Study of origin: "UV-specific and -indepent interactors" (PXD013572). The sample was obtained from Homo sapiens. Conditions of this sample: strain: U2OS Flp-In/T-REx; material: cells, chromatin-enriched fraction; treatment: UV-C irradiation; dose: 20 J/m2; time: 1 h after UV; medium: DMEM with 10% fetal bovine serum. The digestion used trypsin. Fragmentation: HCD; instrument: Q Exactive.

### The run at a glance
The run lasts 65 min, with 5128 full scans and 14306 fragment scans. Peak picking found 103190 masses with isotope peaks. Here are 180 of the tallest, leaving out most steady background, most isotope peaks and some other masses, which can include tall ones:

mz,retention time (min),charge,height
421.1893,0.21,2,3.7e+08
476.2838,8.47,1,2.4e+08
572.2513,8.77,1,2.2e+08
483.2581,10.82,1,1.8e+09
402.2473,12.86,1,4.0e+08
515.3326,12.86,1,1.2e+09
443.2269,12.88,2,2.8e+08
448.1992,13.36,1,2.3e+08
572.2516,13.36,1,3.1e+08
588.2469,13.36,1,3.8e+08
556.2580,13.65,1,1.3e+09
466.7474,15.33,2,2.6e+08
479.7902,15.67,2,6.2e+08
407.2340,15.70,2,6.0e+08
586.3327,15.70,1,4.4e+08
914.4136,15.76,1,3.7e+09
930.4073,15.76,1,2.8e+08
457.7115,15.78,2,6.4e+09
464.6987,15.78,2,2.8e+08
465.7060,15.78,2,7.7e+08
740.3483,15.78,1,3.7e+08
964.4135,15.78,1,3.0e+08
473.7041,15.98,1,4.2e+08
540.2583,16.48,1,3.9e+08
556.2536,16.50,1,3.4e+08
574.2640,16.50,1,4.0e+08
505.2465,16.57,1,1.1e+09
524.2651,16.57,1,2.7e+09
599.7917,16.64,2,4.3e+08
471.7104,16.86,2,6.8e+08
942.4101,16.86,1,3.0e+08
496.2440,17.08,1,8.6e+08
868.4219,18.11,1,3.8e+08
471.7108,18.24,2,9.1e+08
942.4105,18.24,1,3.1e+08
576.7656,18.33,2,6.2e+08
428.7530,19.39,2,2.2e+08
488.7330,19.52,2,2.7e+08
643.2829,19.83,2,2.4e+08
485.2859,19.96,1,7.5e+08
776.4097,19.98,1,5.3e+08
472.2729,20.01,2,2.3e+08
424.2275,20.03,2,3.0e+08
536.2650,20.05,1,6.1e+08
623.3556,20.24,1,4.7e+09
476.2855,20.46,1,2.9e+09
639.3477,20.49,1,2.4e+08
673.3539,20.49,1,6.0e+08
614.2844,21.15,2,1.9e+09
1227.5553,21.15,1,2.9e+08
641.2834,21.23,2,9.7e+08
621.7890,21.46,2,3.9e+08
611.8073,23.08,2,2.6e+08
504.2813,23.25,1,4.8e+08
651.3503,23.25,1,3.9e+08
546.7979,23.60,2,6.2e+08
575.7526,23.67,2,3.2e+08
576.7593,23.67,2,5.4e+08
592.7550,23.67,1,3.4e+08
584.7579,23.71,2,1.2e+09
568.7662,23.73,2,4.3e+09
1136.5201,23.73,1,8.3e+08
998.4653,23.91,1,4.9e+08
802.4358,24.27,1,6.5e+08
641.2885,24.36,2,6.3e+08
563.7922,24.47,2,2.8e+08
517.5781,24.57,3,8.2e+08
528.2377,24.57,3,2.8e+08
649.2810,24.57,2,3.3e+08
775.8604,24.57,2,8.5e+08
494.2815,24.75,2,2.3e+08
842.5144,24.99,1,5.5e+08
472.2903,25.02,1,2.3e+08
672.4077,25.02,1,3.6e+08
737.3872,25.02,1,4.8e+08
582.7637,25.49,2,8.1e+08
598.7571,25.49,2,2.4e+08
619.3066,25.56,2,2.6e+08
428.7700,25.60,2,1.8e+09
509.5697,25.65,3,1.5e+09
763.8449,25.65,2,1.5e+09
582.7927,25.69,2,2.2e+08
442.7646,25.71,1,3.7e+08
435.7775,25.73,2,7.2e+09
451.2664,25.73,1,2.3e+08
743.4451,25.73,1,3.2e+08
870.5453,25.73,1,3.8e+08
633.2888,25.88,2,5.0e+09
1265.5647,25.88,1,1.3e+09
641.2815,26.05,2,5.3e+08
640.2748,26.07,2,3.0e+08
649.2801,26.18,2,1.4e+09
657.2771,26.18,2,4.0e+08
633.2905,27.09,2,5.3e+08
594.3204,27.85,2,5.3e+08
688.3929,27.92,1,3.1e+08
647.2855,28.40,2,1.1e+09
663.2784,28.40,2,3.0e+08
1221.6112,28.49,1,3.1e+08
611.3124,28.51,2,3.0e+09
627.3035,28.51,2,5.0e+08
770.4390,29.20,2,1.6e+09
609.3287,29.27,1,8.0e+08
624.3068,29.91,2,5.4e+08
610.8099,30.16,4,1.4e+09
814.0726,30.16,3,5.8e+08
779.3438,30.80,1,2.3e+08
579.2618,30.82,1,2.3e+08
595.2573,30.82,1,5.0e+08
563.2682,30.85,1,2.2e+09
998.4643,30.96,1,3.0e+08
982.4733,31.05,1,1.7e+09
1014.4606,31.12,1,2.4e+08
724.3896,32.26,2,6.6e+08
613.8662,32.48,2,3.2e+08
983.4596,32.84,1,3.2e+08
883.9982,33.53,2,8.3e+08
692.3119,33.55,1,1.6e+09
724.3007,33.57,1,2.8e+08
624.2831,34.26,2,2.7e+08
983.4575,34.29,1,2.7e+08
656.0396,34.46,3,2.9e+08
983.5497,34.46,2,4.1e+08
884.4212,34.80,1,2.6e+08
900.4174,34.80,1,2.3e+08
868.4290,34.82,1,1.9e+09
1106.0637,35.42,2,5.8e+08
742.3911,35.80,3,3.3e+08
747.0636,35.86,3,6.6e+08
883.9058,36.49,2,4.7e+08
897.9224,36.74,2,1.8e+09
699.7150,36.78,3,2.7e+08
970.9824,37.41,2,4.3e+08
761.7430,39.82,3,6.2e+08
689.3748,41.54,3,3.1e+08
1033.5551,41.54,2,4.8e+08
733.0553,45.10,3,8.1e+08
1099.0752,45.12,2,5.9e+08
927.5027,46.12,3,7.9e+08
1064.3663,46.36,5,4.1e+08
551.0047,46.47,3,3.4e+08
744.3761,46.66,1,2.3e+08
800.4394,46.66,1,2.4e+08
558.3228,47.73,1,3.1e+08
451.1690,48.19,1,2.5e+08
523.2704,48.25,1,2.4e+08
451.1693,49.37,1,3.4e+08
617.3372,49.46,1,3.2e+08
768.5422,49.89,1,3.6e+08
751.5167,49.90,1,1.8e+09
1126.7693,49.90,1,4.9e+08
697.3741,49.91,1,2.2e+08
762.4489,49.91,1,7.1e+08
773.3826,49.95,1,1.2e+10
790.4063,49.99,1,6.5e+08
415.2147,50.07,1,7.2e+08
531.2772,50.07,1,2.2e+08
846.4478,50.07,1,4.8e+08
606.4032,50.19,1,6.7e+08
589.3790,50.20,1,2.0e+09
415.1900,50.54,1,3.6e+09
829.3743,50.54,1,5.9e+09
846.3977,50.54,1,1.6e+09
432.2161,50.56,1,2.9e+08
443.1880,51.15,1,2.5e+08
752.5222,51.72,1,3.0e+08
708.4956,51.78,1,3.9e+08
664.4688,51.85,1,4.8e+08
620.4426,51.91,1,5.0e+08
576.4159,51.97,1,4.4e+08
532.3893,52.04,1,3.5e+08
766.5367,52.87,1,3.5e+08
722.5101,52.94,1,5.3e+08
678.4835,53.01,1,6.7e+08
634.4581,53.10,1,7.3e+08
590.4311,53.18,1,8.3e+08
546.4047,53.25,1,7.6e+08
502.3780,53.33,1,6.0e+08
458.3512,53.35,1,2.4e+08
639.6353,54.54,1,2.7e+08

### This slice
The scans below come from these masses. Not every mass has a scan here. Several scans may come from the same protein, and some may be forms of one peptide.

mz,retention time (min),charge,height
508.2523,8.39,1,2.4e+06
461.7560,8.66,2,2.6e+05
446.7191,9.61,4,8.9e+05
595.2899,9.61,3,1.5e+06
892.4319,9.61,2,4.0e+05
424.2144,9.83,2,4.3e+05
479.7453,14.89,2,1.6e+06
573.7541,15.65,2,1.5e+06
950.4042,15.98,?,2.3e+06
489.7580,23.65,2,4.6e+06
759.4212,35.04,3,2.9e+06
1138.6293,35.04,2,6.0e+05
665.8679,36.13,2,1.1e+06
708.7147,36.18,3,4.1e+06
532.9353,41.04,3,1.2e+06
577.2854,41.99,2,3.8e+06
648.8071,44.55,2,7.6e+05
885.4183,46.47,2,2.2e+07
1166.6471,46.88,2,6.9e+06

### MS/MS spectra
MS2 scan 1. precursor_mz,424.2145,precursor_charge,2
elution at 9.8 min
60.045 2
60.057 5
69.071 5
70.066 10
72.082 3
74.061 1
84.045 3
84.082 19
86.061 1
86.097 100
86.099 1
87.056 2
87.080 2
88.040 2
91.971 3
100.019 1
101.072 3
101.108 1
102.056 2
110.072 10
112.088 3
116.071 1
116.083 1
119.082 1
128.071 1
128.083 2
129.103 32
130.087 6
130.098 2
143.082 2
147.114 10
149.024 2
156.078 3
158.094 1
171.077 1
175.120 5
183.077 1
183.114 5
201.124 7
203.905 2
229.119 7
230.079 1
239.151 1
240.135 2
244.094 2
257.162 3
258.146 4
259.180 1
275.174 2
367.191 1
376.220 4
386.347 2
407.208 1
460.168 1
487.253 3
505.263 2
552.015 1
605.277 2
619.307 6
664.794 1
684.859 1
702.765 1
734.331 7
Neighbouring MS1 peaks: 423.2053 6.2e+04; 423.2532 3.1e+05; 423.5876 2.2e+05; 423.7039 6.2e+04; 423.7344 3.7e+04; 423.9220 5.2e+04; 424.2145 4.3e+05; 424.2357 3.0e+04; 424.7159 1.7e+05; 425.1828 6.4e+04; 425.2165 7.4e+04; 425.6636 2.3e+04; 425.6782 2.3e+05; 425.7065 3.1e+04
Match: IDNETQK (high)
Fragment annotation: 74.061 [T immonium]; 84.045 [E-H2O immonium]; 84.082 [K-NH3 immonium]; 86.097 [L/I immonium]; 87.056 [N immonium]; 88.040 [D immonium]; 101.072 [Q immonium]; 101.108 [K immonium]; 102.056 [E immonium]; 129.103 [y1-H2O]; 130.087 [y1-NH3]; 147.114 [y1]; 201.124 [a2]; 229.119 [b2]; 230.079 [internal DN]; 244.094 [internal NE]; 257.162 [y2-H2O]; 258.146 [y2-NH3]; 275.174 [y2]; 376.220 [y3]; 460.168 [internal DNET]; 487.253 [y4-H2O]; 505.263 [y4]; 619.307 [y5]; 734.331 [y6]

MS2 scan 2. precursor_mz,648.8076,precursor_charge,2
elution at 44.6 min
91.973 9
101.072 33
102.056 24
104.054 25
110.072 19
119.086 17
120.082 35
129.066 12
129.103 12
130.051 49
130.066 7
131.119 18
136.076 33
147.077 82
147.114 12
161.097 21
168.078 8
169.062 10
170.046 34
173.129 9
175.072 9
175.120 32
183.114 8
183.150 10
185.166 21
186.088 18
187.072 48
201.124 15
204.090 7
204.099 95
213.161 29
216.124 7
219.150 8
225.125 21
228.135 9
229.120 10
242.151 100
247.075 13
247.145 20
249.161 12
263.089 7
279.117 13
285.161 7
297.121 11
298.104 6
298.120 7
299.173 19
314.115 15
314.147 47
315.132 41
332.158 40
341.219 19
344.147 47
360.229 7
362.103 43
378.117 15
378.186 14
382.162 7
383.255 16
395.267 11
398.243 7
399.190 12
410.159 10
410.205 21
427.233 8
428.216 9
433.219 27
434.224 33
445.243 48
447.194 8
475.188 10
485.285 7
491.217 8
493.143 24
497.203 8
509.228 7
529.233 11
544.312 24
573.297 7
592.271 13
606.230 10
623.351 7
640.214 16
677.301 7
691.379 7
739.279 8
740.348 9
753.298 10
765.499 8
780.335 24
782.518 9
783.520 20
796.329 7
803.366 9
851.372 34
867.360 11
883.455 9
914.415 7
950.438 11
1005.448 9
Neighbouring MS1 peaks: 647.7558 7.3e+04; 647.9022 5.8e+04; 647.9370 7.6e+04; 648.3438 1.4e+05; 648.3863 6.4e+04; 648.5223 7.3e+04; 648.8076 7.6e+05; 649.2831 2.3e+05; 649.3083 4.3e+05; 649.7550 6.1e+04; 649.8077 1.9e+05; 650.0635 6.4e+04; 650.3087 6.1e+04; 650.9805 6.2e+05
Match: IDDMMFVLQGQ (high)
Fragment annotation: 101.072 [Q immonium]; 104.054 [M immonium]; 120.082 [F immonium]; 129.066 [y1-H2O]; 130.051 [y1-NH3]; 147.077 [y1]; 186.088 [y2-H2O]; 187.072 [y2-NH3]; 201.124 [a2]; 204.099 [y2]; 229.120 [b2]; 299.173 [internal LQG]; 314.147 [y3-H2O]; 315.132 [y3-NH3]; 332.158 [y3]; 341.219 [internal VLQ]; 344.147 [b3]; 360.229 [internal FVL]; 362.103 [internal DDM]; 378.117 [internal DMM]; 378.186 [internal MFV]; 398.243 [internal VLQG]; 410.159 [internal MMF]; 427.233 [y4-H2O]; 428.216 [y4-NH3]; 445.243 [y4]; 447.194 [a4]; 475.188 [b4]; 493.143 [internal DDMM]; 509.228 [internal MMFV]; 544.312 [y5]; 606.230 [b5]; 691.379 [y6]; 753.298 [b6]

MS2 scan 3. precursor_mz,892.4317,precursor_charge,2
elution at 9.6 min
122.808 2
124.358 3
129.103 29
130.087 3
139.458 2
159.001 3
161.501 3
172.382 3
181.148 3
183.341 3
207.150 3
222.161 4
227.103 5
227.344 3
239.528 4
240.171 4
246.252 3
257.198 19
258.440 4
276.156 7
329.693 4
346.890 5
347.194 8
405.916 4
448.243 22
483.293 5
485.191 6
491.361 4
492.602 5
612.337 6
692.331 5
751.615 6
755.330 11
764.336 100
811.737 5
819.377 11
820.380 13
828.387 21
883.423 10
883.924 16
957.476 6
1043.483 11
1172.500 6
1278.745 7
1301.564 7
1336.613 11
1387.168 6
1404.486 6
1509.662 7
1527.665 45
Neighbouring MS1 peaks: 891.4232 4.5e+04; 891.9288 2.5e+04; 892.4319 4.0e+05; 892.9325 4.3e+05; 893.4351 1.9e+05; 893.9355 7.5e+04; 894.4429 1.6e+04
Match: KKPEEEGSAHQDTAEK (high)
Fragment annotation: 129.103 [y1-H2O]; 130.087 [y1-NH3]; 227.103 [internal PE]; 240.171 [b2-NH3]; 257.198 [b2]; 276.156 [y2]; 347.194 [y3]; 448.243 [y4]; 483.293 [b4]; 485.191 [internal PEEE]; 612.337 [b5]; 755.330 [y14-H2O^2]; 764.336 [y14^2]; 819.377 [b15^2]; 828.387 [y7]; 883.423 [parent-H2O^2]; 883.924 [parent-NH3^2]; 1043.483 [y10]; 1301.564 [y12]; 1336.613 [b12]; 1509.662 [y14-H2O]; 1527.665 [y14]

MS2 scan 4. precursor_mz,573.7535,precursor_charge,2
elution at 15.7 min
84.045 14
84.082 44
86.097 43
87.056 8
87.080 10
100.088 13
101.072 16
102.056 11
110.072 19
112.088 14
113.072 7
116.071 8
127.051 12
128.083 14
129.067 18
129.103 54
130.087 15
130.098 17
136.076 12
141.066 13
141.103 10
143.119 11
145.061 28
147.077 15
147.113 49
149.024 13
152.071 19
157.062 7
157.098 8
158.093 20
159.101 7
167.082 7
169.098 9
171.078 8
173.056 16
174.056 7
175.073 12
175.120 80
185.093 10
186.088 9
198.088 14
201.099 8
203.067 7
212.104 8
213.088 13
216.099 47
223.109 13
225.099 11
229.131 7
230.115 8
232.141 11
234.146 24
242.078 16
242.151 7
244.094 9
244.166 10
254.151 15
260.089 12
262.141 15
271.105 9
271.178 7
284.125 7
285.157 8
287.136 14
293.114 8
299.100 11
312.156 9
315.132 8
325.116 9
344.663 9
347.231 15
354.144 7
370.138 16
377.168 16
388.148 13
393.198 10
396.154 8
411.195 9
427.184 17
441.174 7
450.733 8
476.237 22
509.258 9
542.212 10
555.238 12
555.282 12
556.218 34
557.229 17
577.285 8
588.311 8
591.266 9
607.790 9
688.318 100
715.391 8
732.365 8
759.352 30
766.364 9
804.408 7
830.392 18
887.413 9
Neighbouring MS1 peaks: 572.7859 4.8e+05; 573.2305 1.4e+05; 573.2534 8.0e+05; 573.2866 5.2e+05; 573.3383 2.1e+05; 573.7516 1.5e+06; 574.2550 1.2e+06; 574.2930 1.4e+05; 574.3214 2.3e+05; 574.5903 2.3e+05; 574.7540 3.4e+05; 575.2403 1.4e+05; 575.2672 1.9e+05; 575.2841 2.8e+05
Match: GDSGAAPDVDDK (high)
Fragment annotation: 84.082 [K-NH3 immonium]; 129.103 [y1-H2O]; 130.087 [y1-NH3]; 145.061 [a2]; 147.113 [y1]; 173.056 [b2]; 198.088 [internal SGA-H2O]; 216.099 [internal SGA]; 242.078 [b3-H2O]; 260.089 [b3]; 262.141 [y2]; 284.125 [internal APD]; 287.136 [internal SGAA]; 299.100 [b4-H2O]; 312.156 [internal PDV]; 344.663 [y6^2]; 370.138 [b5-H2O]; 377.168 [y3]; 388.148 [b5]; 427.184 [internal PDVD]; 441.174 [b6-H2O]; 476.237 [y4]; 542.212 [internal PDVDD]; 591.266 [y5]; 688.318 [y6]; 759.352 [y7]; 830.392 [y8]; 887.413 [y9]

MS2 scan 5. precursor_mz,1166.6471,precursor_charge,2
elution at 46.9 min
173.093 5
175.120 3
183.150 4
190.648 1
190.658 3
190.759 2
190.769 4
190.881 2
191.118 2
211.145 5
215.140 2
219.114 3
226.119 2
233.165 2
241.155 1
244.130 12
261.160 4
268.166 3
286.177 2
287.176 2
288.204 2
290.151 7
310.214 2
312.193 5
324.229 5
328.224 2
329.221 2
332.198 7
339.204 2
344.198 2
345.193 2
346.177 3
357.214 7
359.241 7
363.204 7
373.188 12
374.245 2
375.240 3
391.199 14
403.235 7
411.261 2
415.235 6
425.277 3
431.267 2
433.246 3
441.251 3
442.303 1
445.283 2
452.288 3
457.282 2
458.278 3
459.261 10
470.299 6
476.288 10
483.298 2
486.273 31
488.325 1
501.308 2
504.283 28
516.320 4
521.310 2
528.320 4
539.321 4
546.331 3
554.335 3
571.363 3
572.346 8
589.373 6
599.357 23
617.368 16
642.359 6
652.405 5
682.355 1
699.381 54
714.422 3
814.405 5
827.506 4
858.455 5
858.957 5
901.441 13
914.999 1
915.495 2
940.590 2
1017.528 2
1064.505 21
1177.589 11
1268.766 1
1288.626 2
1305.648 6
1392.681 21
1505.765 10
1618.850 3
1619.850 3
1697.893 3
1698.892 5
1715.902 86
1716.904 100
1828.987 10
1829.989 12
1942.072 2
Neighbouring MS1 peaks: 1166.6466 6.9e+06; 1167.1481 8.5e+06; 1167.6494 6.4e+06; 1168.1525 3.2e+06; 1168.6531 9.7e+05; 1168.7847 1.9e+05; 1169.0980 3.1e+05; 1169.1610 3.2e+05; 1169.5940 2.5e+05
Match: TAAFLLPILSQIYSDGPGEALR (high)
Fragment annotation: 173.093 [b2]; 175.120 [y1]; 183.150 [internal LP-CO]; 191.118 [internal AF-CO]; 211.145 [internal LP]; 219.114 [internal AF]; 226.119 [b3-H2O]; 233.165 [internal FL-CO]; 244.130 [b3]; 261.160 [internal FL]; 288.204 [y2]; 290.151 [internal AAF]; 324.229 [internal LLP]; 332.198 [internal AFL]; 359.241 [y3]; 363.204 [a4]; 373.188 [b4-H2O]; 374.245 [internal FLL]; 391.199 [b4]; 403.235 [internal AAFL]; 411.261 [internal PILS]; 445.283 [internal AFLL]; 476.288 [a5]; 486.273 [b5-H2O]; 504.283 [b5]; 539.321 [internal PILSQ]; 589.373 [a6]; 599.357 [b6-H2O]; 617.368 [b6]; 642.359 [y6]; 652.405 [internal PILSQI]; 682.355 [y7-NH3]; 699.381 [y7]; 714.422 [b7]; 814.405 [y8]; 827.506 [b8]; 858.455 [y16^2]; 858.957 [y16^2 13C]; 901.441 [y9]; 914.999 [y17^2]; 915.495 [y17^2 13C]; 940.590 [b9]; 1064.505 [y10]; 1177.589 [y11]; 1268.766 [b12]; 1288.626 [y12-NH3]; 1305.648 [y12]; 1392.681 [y13]; 1505.765 [y14]; 1618.850 [y15]; 1619.850 [y15 13C]; 1697.893 [y16-H2O]; 1698.892 [y16-H2O 13C]; 1715.902 [y16]; 1716.904 [y16 13C]; 1828.987 [y17]; 1829.989 [y17 13C]; 1942.072 [y18]

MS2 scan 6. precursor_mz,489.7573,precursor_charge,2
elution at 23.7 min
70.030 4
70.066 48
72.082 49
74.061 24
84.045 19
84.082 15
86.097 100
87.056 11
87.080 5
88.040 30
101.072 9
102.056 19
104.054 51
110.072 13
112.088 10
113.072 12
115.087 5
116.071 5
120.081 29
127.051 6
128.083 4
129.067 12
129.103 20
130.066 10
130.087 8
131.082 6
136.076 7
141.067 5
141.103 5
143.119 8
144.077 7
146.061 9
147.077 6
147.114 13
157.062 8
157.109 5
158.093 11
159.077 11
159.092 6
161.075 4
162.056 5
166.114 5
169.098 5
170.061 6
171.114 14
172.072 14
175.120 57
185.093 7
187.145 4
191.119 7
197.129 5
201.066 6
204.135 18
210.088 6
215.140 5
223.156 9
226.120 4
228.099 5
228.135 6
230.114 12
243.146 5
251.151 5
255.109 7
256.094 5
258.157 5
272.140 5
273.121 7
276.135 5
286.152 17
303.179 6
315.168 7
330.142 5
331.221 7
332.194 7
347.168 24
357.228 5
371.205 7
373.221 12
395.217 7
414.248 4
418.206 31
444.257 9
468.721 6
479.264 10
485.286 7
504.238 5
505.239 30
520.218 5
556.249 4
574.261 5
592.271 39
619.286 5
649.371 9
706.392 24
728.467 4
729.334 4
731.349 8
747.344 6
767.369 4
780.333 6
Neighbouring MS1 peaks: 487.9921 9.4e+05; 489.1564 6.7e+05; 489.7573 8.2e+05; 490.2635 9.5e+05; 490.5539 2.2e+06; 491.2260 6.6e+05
Match: NGTGGLFQGK (high)
Fragment annotation: 74.061 [T immonium]; 84.045 [Q-NH3 immonium]; 84.082 [K-NH3 immonium]; 86.097 [L/I immonium]; 87.056 [a1]; 101.072 [Q immonium]; 120.081 [F immonium]; 129.103 [y1-H2O]; 130.087 [y1-NH3]; 144.077 [a2]; 147.114 [y1]; 172.072 [b2]; 204.135 [y2]; 228.135 [internal GGL]; 255.109 [b3-H2O]; 256.094 [b3-NH3]; 273.121 [b3]; 315.168 [y3-NH3]; 330.142 [b4]; 332.194 [y3]; 395.217 [y8-H2O^2]; 479.264 [y4]; 649.371 [y6]; 706.392 [y7]

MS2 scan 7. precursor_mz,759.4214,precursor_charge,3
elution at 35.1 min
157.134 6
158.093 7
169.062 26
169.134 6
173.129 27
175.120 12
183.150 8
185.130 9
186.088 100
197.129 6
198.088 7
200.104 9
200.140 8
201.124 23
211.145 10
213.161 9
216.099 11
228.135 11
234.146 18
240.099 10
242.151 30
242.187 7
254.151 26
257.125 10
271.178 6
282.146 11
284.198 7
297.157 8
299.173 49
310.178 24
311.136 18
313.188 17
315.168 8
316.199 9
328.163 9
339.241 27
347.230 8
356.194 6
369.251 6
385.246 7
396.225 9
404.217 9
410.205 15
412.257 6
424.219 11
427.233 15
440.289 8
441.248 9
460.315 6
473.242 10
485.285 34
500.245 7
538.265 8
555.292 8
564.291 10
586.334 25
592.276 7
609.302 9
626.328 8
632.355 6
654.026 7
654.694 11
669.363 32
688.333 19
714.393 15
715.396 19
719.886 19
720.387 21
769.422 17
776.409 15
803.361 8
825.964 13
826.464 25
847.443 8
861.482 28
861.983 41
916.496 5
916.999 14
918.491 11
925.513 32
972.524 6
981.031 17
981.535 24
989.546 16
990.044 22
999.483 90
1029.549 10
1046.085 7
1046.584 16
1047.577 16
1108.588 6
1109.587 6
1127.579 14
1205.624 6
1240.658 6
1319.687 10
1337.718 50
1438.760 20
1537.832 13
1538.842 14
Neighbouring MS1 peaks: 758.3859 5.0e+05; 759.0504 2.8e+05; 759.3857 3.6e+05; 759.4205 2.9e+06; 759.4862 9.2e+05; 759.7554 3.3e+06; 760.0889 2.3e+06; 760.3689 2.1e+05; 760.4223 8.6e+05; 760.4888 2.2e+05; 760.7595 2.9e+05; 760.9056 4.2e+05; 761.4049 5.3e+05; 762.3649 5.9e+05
Match: ANLQQAIVTPLKPVDNTYYK (high)
Fragment annotation: 157.134 [internal AI-CO]; 158.093 [a2]; 169.062 [b2-NH3]; 169.134 [internal PV-CO]; 173.129 [internal VT-CO]; 183.150 [internal PL-CO]; 185.130 [internal AI]; 186.088 [b2]; 197.129 [internal PV]; 198.088 [internal NT-H2O]; 200.104 [internal QA]; 200.140 [internal NL-CO]; 201.124 [internal VT]; 211.145 [internal PL]; 213.161 [internal IV]; 216.099 [internal NT]; 228.135 [internal NL]; 242.151 [internal LQ]; 242.187 [internal LK]; 257.125 [internal QQ]; 271.178 [a3]; 282.146 [b3-NH3]; 284.198 [internal AIV]; 299.173 [b3]; 310.178 [y2]; 313.188 [internal QAI]; 328.163 [internal QQA]; 339.241 [internal PLK]; 356.194 [internal NLQ]; 385.246 [internal AIVT]; 410.205 [b4-NH3]; 412.257 [internal QAIV]; 427.233 [b4]; 440.289 [internal TPLK]; 441.248 [internal LQQA]; 473.242 [y3]; 500.245 [y8^2]; 538.265 [b5-NH3]; 555.292 [b5]; 564.291 [y9^2]; 609.302 [b6-NH3]; 626.328 [b6]; 669.363 [y11^2]; 688.333 [y5]; 719.886 [y12^2]; 720.387 [y12^2 13C]; 769.422 [y13^2]; 803.361 [y6]; 825.964 [y14^2]; 826.464 [y14^2 13C]; 861.482 [y15^2]; 861.983 [y15^2 13C]; 916.999 [y16-NH3^2]; 925.513 [y16^2]; 981.031 [y17-NH3^2]; 981.535 [y17-NH3^2 13C]; 989.546 [y17^2]; 990.044 [y17^2 13C]; 999.483 [y8]; 1046.085 [y18^2]; 1046.584 [y18^2 13C]; 1127.579 [y9]; 1240.658 [y10]; 1337.718 [y11]; 1438.760 [y12]; 1537.832 [y13]; 1538.842 [y13 13C]

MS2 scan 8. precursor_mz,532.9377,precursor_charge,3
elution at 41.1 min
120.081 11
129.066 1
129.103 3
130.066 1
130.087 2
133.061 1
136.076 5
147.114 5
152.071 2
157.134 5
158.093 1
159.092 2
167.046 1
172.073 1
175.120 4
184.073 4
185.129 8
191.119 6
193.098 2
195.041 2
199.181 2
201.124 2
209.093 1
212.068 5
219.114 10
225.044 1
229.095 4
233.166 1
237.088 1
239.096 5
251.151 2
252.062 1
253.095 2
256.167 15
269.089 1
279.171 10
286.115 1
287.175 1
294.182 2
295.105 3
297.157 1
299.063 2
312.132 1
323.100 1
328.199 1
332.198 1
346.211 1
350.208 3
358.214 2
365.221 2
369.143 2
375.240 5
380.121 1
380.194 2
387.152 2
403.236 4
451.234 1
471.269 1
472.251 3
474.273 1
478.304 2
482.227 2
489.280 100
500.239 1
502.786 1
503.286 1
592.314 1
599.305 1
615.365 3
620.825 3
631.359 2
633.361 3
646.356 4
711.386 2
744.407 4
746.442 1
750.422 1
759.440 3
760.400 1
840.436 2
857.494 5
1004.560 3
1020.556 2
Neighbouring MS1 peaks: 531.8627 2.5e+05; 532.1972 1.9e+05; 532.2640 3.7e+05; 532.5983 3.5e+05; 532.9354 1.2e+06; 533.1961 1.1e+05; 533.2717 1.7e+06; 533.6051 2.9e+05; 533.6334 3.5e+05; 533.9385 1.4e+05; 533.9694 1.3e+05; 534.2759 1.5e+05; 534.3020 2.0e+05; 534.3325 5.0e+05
Match: unknown

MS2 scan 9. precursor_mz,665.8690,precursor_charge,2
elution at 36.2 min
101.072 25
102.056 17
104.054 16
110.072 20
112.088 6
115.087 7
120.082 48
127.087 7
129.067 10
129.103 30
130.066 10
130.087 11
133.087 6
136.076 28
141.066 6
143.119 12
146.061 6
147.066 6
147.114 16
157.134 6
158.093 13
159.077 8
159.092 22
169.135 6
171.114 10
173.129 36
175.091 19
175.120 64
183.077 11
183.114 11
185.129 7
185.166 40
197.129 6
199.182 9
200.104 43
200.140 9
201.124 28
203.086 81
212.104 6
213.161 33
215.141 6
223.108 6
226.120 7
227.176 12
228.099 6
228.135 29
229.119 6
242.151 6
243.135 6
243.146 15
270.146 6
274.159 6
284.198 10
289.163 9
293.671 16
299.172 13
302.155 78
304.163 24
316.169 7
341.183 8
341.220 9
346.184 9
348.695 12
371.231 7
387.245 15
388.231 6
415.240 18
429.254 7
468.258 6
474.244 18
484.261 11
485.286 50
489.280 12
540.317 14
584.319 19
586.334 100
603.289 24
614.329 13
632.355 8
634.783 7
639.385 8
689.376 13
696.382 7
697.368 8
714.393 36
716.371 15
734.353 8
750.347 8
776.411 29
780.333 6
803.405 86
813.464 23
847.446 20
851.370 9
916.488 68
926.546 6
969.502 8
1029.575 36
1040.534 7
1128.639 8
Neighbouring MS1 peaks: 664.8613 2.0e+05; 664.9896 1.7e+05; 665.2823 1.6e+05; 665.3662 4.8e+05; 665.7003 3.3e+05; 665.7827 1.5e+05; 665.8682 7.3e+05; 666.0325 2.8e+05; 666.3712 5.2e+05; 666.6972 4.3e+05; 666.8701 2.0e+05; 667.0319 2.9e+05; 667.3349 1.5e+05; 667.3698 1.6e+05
Match: MAVILSLEQGNR (high)
Fragment annotation: 101.072 [Q immonium]; 102.056 [E immonium]; 104.054 [M immonium]; 112.088 [R-NH3 immonium]; 158.093 [y1-NH3]; 175.091 [a2]; 175.120 [y1]; 203.086 [b2]; 274.159 [a3]; 284.198 [internal AVI]; 289.163 [y2]; 302.155 [b3]; 346.184 [y3]; 387.245 [a4]; 415.240 [b4]; 474.244 [y4]; 603.289 [y5]; 716.371 [y6]; 803.405 [y7]; 916.488 [y8]; 1029.575 [y9]; 1128.639 [y10]

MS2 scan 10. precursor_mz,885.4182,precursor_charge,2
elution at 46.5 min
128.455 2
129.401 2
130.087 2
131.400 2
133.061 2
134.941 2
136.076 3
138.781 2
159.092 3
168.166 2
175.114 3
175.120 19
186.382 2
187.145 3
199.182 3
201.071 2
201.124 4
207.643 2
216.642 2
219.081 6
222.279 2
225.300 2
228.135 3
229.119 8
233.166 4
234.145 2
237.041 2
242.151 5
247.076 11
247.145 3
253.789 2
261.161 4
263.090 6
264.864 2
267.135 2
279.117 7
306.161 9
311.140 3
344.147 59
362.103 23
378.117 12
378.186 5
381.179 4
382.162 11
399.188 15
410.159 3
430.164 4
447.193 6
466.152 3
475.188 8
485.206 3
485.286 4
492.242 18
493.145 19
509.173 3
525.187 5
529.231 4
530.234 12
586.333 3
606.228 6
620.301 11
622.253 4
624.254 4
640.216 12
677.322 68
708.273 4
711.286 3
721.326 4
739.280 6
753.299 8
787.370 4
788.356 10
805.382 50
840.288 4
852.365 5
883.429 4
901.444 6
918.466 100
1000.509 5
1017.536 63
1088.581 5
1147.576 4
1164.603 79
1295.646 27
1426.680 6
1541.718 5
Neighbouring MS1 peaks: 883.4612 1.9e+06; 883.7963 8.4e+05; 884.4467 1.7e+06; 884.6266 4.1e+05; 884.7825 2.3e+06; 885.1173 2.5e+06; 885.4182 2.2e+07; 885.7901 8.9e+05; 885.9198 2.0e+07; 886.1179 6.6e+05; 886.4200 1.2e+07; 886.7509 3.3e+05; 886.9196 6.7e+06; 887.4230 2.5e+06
Relative to scan 2, this peptide measures about 473.22 Da heavier. The peaks in common include scan 2's b2, b3, b4, b5 and b6. Moved by the same mass: scan 2's y1 to 620.301 (y4 here), y2 to 677.322 (y5 here), y3 to 805.382 (y6 here), y4 to 918.466 (y7 here), y5 to 1017.536 (y8 here).
Match: IDDMMFVLQGQWMR (high)
Fragment annotation: 159.092 [W immonium]; 175.120 [y1]; 201.124 [a2]; 219.081 [internal DM-CO]; 229.119 [b2]; 242.151 [internal LQ]; 247.076 [internal DM]; 247.145 [internal FV]; 263.090 [internal MM]; 279.117 [internal MF]; 306.161 [y2]; 344.147 [b3]; 362.103 [internal DDM]; 378.117 [internal DMM]; 378.186 [internal MFV]; 410.159 [internal MMF]; 447.193 [a4]; 475.188 [b4]; 492.242 [y3]; 493.145 [internal DDMM]; 525.187 [internal DMMF]; 606.228 [b5]; 620.301 [y4]; 677.322 [y5]; 753.299 [b6]; 788.356 [y6-NH3]; 805.382 [y6]; 852.365 [b7]; 901.444 [y7-NH3]; 918.466 [y7]; 1000.509 [y8-NH3]; 1017.536 [y8]; 1147.576 [y9-NH3]; 1164.603 [y9]; 1295.646 [y10]; 1426.680 [y11]; 1541.718 [y12]

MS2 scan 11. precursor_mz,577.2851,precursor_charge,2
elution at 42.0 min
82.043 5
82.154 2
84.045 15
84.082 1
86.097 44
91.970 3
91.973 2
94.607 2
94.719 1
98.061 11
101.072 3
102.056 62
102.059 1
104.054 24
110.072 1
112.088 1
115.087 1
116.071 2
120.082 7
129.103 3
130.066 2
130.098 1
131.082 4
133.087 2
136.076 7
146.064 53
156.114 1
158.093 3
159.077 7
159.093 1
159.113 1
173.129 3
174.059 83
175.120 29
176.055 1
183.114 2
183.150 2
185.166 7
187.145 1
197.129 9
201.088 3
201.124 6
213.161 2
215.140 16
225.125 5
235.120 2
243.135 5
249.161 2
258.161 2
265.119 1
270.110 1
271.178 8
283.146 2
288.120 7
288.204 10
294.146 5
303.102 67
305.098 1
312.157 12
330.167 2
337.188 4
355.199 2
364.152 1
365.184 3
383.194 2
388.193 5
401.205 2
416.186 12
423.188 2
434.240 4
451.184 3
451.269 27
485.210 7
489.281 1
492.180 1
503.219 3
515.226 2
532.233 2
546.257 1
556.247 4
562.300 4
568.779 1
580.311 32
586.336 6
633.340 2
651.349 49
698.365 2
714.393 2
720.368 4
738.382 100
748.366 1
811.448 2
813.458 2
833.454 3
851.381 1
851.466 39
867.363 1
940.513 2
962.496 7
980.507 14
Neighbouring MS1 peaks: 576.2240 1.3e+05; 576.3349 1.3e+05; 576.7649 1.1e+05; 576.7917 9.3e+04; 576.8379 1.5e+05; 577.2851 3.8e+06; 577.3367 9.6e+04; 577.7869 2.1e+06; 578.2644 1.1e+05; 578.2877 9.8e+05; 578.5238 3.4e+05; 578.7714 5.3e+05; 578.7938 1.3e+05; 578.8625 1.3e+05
Match: [Acetyl]-MELSAEYLR (high)
Fragment annotation: 84.045 [E-H2O immonium]; 86.097 [L/I immonium]; 102.056 [E immonium]; 104.054 [M immonium]; 112.088 [R-NH3 immonium]; 131.082 [internal SA-CO]; 136.076 [Y immonium]; 146.064 [a1]; 158.093 [y1-NH3]; 159.077 [internal SA]; 173.129 [internal LS-CO]; 174.059 [b1]; 175.120 [y1]; 183.114 [internal LS-H2O]; 201.088 [internal AE]; 201.124 [internal LS]; 215.140 [internal EL-CO]; 225.125 [internal EL-H2O]; 243.135 [internal EL]; 270.110 [internal SAE-H2O]; 271.178 [y2-NH3]; 288.120 [internal SAE]; 288.204 [y2]; 303.102 [b2]; 312.157 [internal ELS-H2O]; 330.167 [internal ELS]; 364.152 [internal AEY]; 388.193 [a3]; 401.205 [internal ELSA]; 416.186 [b3]; 434.240 [y3-NH3]; 451.184 [internal SAEY]; 451.269 [y3]; 485.210 [b4-H2O]; 503.219 [b4]; 556.247 [b5-H2O]; 562.300 [y4-H2O]; 580.311 [y4]; 633.340 [y5-H2O]; 651.349 [y5]; 720.368 [y6-H2O]; 738.382 [y6]; 833.454 [y7-H2O]; 851.466 [y7]; 962.496 [y8-H2O]; 980.507 [y8]

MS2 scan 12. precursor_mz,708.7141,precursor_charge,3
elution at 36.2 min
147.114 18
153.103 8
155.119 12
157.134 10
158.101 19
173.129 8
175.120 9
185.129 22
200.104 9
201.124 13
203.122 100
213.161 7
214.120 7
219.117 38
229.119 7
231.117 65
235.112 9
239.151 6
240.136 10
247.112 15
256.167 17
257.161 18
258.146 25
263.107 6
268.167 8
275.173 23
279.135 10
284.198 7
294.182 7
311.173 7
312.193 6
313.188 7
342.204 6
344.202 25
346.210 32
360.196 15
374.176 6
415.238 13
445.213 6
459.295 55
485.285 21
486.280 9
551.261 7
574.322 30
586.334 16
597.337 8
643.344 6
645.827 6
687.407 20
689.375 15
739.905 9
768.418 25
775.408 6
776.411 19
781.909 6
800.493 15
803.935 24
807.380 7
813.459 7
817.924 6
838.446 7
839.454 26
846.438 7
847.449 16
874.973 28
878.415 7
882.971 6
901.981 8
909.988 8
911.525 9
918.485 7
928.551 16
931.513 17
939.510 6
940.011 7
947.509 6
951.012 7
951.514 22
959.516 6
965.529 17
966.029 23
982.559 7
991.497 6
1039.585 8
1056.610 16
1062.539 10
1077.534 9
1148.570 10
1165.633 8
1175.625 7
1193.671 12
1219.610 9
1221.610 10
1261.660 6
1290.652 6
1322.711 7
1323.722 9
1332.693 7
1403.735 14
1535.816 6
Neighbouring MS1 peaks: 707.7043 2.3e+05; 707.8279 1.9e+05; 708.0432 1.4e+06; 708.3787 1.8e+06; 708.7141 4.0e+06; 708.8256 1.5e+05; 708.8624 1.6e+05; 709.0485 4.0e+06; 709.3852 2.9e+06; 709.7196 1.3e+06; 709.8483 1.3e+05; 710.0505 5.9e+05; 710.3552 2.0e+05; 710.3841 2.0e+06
Match: unknown

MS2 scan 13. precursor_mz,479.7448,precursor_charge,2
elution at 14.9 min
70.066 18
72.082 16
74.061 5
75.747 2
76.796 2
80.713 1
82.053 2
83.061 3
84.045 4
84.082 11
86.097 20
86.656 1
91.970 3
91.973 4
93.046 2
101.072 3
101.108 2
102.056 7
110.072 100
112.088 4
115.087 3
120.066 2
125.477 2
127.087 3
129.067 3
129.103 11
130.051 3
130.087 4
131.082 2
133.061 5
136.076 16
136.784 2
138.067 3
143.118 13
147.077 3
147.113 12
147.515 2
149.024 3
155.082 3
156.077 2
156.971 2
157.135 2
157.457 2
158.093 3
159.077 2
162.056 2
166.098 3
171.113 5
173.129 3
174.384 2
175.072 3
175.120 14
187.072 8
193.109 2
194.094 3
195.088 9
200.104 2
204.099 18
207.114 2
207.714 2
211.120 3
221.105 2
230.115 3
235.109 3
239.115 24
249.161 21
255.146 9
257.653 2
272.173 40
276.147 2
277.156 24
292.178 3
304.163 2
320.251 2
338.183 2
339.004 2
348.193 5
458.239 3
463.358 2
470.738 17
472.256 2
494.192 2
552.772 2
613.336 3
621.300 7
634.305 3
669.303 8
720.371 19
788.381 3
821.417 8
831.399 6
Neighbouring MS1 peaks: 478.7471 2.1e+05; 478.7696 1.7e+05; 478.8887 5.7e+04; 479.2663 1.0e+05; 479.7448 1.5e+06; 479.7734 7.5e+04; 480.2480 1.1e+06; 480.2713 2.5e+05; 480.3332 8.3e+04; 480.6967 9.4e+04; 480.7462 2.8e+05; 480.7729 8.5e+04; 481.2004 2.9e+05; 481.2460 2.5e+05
Match: HTVYGEPR (high)
Fragment annotation: 70.066 [P immonium]; 72.082 [V immonium]; 74.061 [T immonium]; 84.045 [E-H2O immonium]; 102.056 [E immonium]; 110.072 [H immonium]; 112.088 [R-NH3 immonium]; 136.076 [Y immonium]; 158.093 [y1-NH3]; 159.077 [internal GE-CO]; 175.120 [y1]; 187.072 [internal GE]; 211.120 [a2]; 221.105 [b2-H2O]; 239.115 [b2]; 255.146 [y2-NH3]; 272.173 [y2]; 338.183 [b3]; 458.239 [y4]; 470.738 [parent-H2O^2]; 621.300 [y5]; 669.303 [b6-H2O]; 720.371 [y6]; 821.417 [y7]

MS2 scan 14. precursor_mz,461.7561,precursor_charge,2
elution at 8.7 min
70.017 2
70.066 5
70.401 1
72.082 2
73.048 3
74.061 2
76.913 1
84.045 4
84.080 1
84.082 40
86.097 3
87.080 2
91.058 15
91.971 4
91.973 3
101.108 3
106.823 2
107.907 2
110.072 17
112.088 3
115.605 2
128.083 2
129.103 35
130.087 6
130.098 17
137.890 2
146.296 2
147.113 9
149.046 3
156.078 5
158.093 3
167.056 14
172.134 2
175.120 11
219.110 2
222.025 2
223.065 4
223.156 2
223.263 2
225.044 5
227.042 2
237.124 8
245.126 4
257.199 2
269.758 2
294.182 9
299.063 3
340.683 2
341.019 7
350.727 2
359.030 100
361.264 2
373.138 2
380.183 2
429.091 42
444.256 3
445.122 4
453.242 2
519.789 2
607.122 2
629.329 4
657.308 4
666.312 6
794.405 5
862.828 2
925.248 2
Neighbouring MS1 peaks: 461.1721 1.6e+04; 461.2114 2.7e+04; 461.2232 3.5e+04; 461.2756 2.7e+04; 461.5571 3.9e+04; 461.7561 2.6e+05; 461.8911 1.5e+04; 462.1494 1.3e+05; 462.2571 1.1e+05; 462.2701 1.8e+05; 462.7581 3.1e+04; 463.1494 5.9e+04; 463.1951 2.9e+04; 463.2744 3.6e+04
Match: KKNEEFK (fairly high)
Fragment annotation: 84.045 [E-H2O immonium]; 84.082 [K-NH3 immonium]; 101.108 [a1]; 129.103 [y1-H2O]; 130.087 [y1-NH3]; 147.113 [y1]; 257.199 [b2]; 294.182 [y2]; 453.242 [parent-NH3^2]; 629.329 [b5]; 666.312 [y5]; 794.405 [y6]

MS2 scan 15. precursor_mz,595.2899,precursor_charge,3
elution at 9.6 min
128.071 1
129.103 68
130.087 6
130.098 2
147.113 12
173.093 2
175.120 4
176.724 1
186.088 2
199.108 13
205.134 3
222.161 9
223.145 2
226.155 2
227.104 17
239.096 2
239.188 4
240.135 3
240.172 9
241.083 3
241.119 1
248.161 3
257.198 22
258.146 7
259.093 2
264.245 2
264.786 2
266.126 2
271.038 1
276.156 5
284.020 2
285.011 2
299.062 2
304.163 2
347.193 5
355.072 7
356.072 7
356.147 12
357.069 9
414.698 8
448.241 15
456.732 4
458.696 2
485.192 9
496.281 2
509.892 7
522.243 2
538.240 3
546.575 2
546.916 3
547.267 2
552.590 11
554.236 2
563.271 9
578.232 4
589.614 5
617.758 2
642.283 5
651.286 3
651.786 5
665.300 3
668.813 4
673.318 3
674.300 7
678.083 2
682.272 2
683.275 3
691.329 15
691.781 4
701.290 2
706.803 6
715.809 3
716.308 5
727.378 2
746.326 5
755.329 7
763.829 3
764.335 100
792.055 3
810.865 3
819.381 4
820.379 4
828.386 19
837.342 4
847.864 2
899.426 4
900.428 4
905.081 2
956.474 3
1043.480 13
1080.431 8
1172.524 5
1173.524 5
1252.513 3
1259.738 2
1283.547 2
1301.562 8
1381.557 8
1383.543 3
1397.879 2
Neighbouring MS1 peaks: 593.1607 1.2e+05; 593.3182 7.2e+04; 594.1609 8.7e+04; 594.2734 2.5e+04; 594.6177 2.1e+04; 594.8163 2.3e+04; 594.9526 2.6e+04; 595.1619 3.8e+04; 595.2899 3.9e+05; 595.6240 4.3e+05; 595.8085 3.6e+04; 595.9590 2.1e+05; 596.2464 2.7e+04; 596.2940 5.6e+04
The same neutral mass as scan 3, in a different charge state and at about the same time. The peaks in common include scan 3's b15^2, y2, y3, y4, y7, y10, y12 and y14^2.
Match: KKPEEEGSAHQDTAEK (high)
Fragment annotation: 129.103 [b2^2]; 130.087 [y1-NH3]; 147.113 [y1]; 173.093 [internal TA]; 199.108 [internal PE-CO]; 226.155 [internal KP]; 227.104 [internal PE]; 239.188 [b2-H2O]; 240.172 [b2-NH3]; 241.083 [internal EE-H2O]; 257.198 [b2]; 258.146 [y2-H2O]; 259.093 [internal EE]; 266.126 [internal HQ]; 276.156 [y2]; 347.193 [y3]; 356.147 [internal PEE]; 414.698 [y7^2]; 448.241 [y4]; 485.192 [internal PEEE]; 509.892 [y14^3]; 522.243 [y10^2]; 547.267 [b10^2]; 552.590 [y15^3]; 563.271 [y5]; 589.614 [parent-NH3^3]; 642.283 [y12-H2O^2]; 651.286 [y12^2]; 668.813 [b12^2]; 673.318 [y6-H2O]; 674.300 [y6-NH3]; 691.329 [y6]; 706.803 [y13-H2O^2]; 715.809 [y13^2]; 716.308 [y13^2 13C]; 755.329 [y14-H2O^2]; 764.335 [y14^2]; 810.865 [b15-NH3^2]; 819.381 [b15^2]; 828.386 [y7]; 899.426 [y8]; 956.474 [b9]; 1043.480 [y10]; 1172.524 [y11]; 1173.524 [y11 13C]; 1283.547 [y12-H2O]; 1301.562 [y12]

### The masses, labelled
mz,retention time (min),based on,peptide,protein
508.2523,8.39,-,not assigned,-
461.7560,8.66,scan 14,KKNEEFK,TPX2
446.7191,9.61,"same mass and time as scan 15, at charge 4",KKPEEEGSAHQDTAEK,TPX2
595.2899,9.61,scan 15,KKPEEEGSAHQDTAEK,TPX2
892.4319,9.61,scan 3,KKPEEEGSAHQDTAEK,TPX2
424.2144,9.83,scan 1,IDNETQK,PML
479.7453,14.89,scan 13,HTVYGEPR,MAGEA4
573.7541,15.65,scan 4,GDSGAAPDVDDK,TP53BP1
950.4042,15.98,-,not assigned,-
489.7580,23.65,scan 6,NGTGGLFQGK,TPX2
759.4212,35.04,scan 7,ANLQQAIVTPLKPVDNTYYK,TPX2
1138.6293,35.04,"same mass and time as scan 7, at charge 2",ANLQQAIVTPLKPVDNTYYK,TPX2
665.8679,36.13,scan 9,MAVILSLEQGNR,TP53BP1
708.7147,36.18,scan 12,not assigned,-
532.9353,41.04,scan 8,not assigned,-
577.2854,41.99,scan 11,[Acetyl]-MELSAEYLR,BOLA2
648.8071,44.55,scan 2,IDDMMFVLQGQ,UQCRC1
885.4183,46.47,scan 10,IDDMMFVLQGQWMR,UQCRC1
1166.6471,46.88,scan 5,TAAFLLPILSQIYSDGPGEALR,DDX3X

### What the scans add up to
- Scans 2 and 10: 2 peptides of Cytochrome b-c1 complex subunit 1, mitochondrial (UQCRC1, P31930). These scans cover residues 365-378 of its 480 residues.
- Scans 3, 6, 7, 14 and 15: 4 peptides of Targeting protein for Xklp2 (TPX2, Q9ULW0). These scans cover residues 49-58, 64-83, 167-182 and 230-236 of its 747 residues.
- Scans 4 and 9: 2 peptides of TP53-binding protein 1 (TP53BP1, Q12888). These scans cover residues 973-984 and 1584-1595 of its 1972 residues.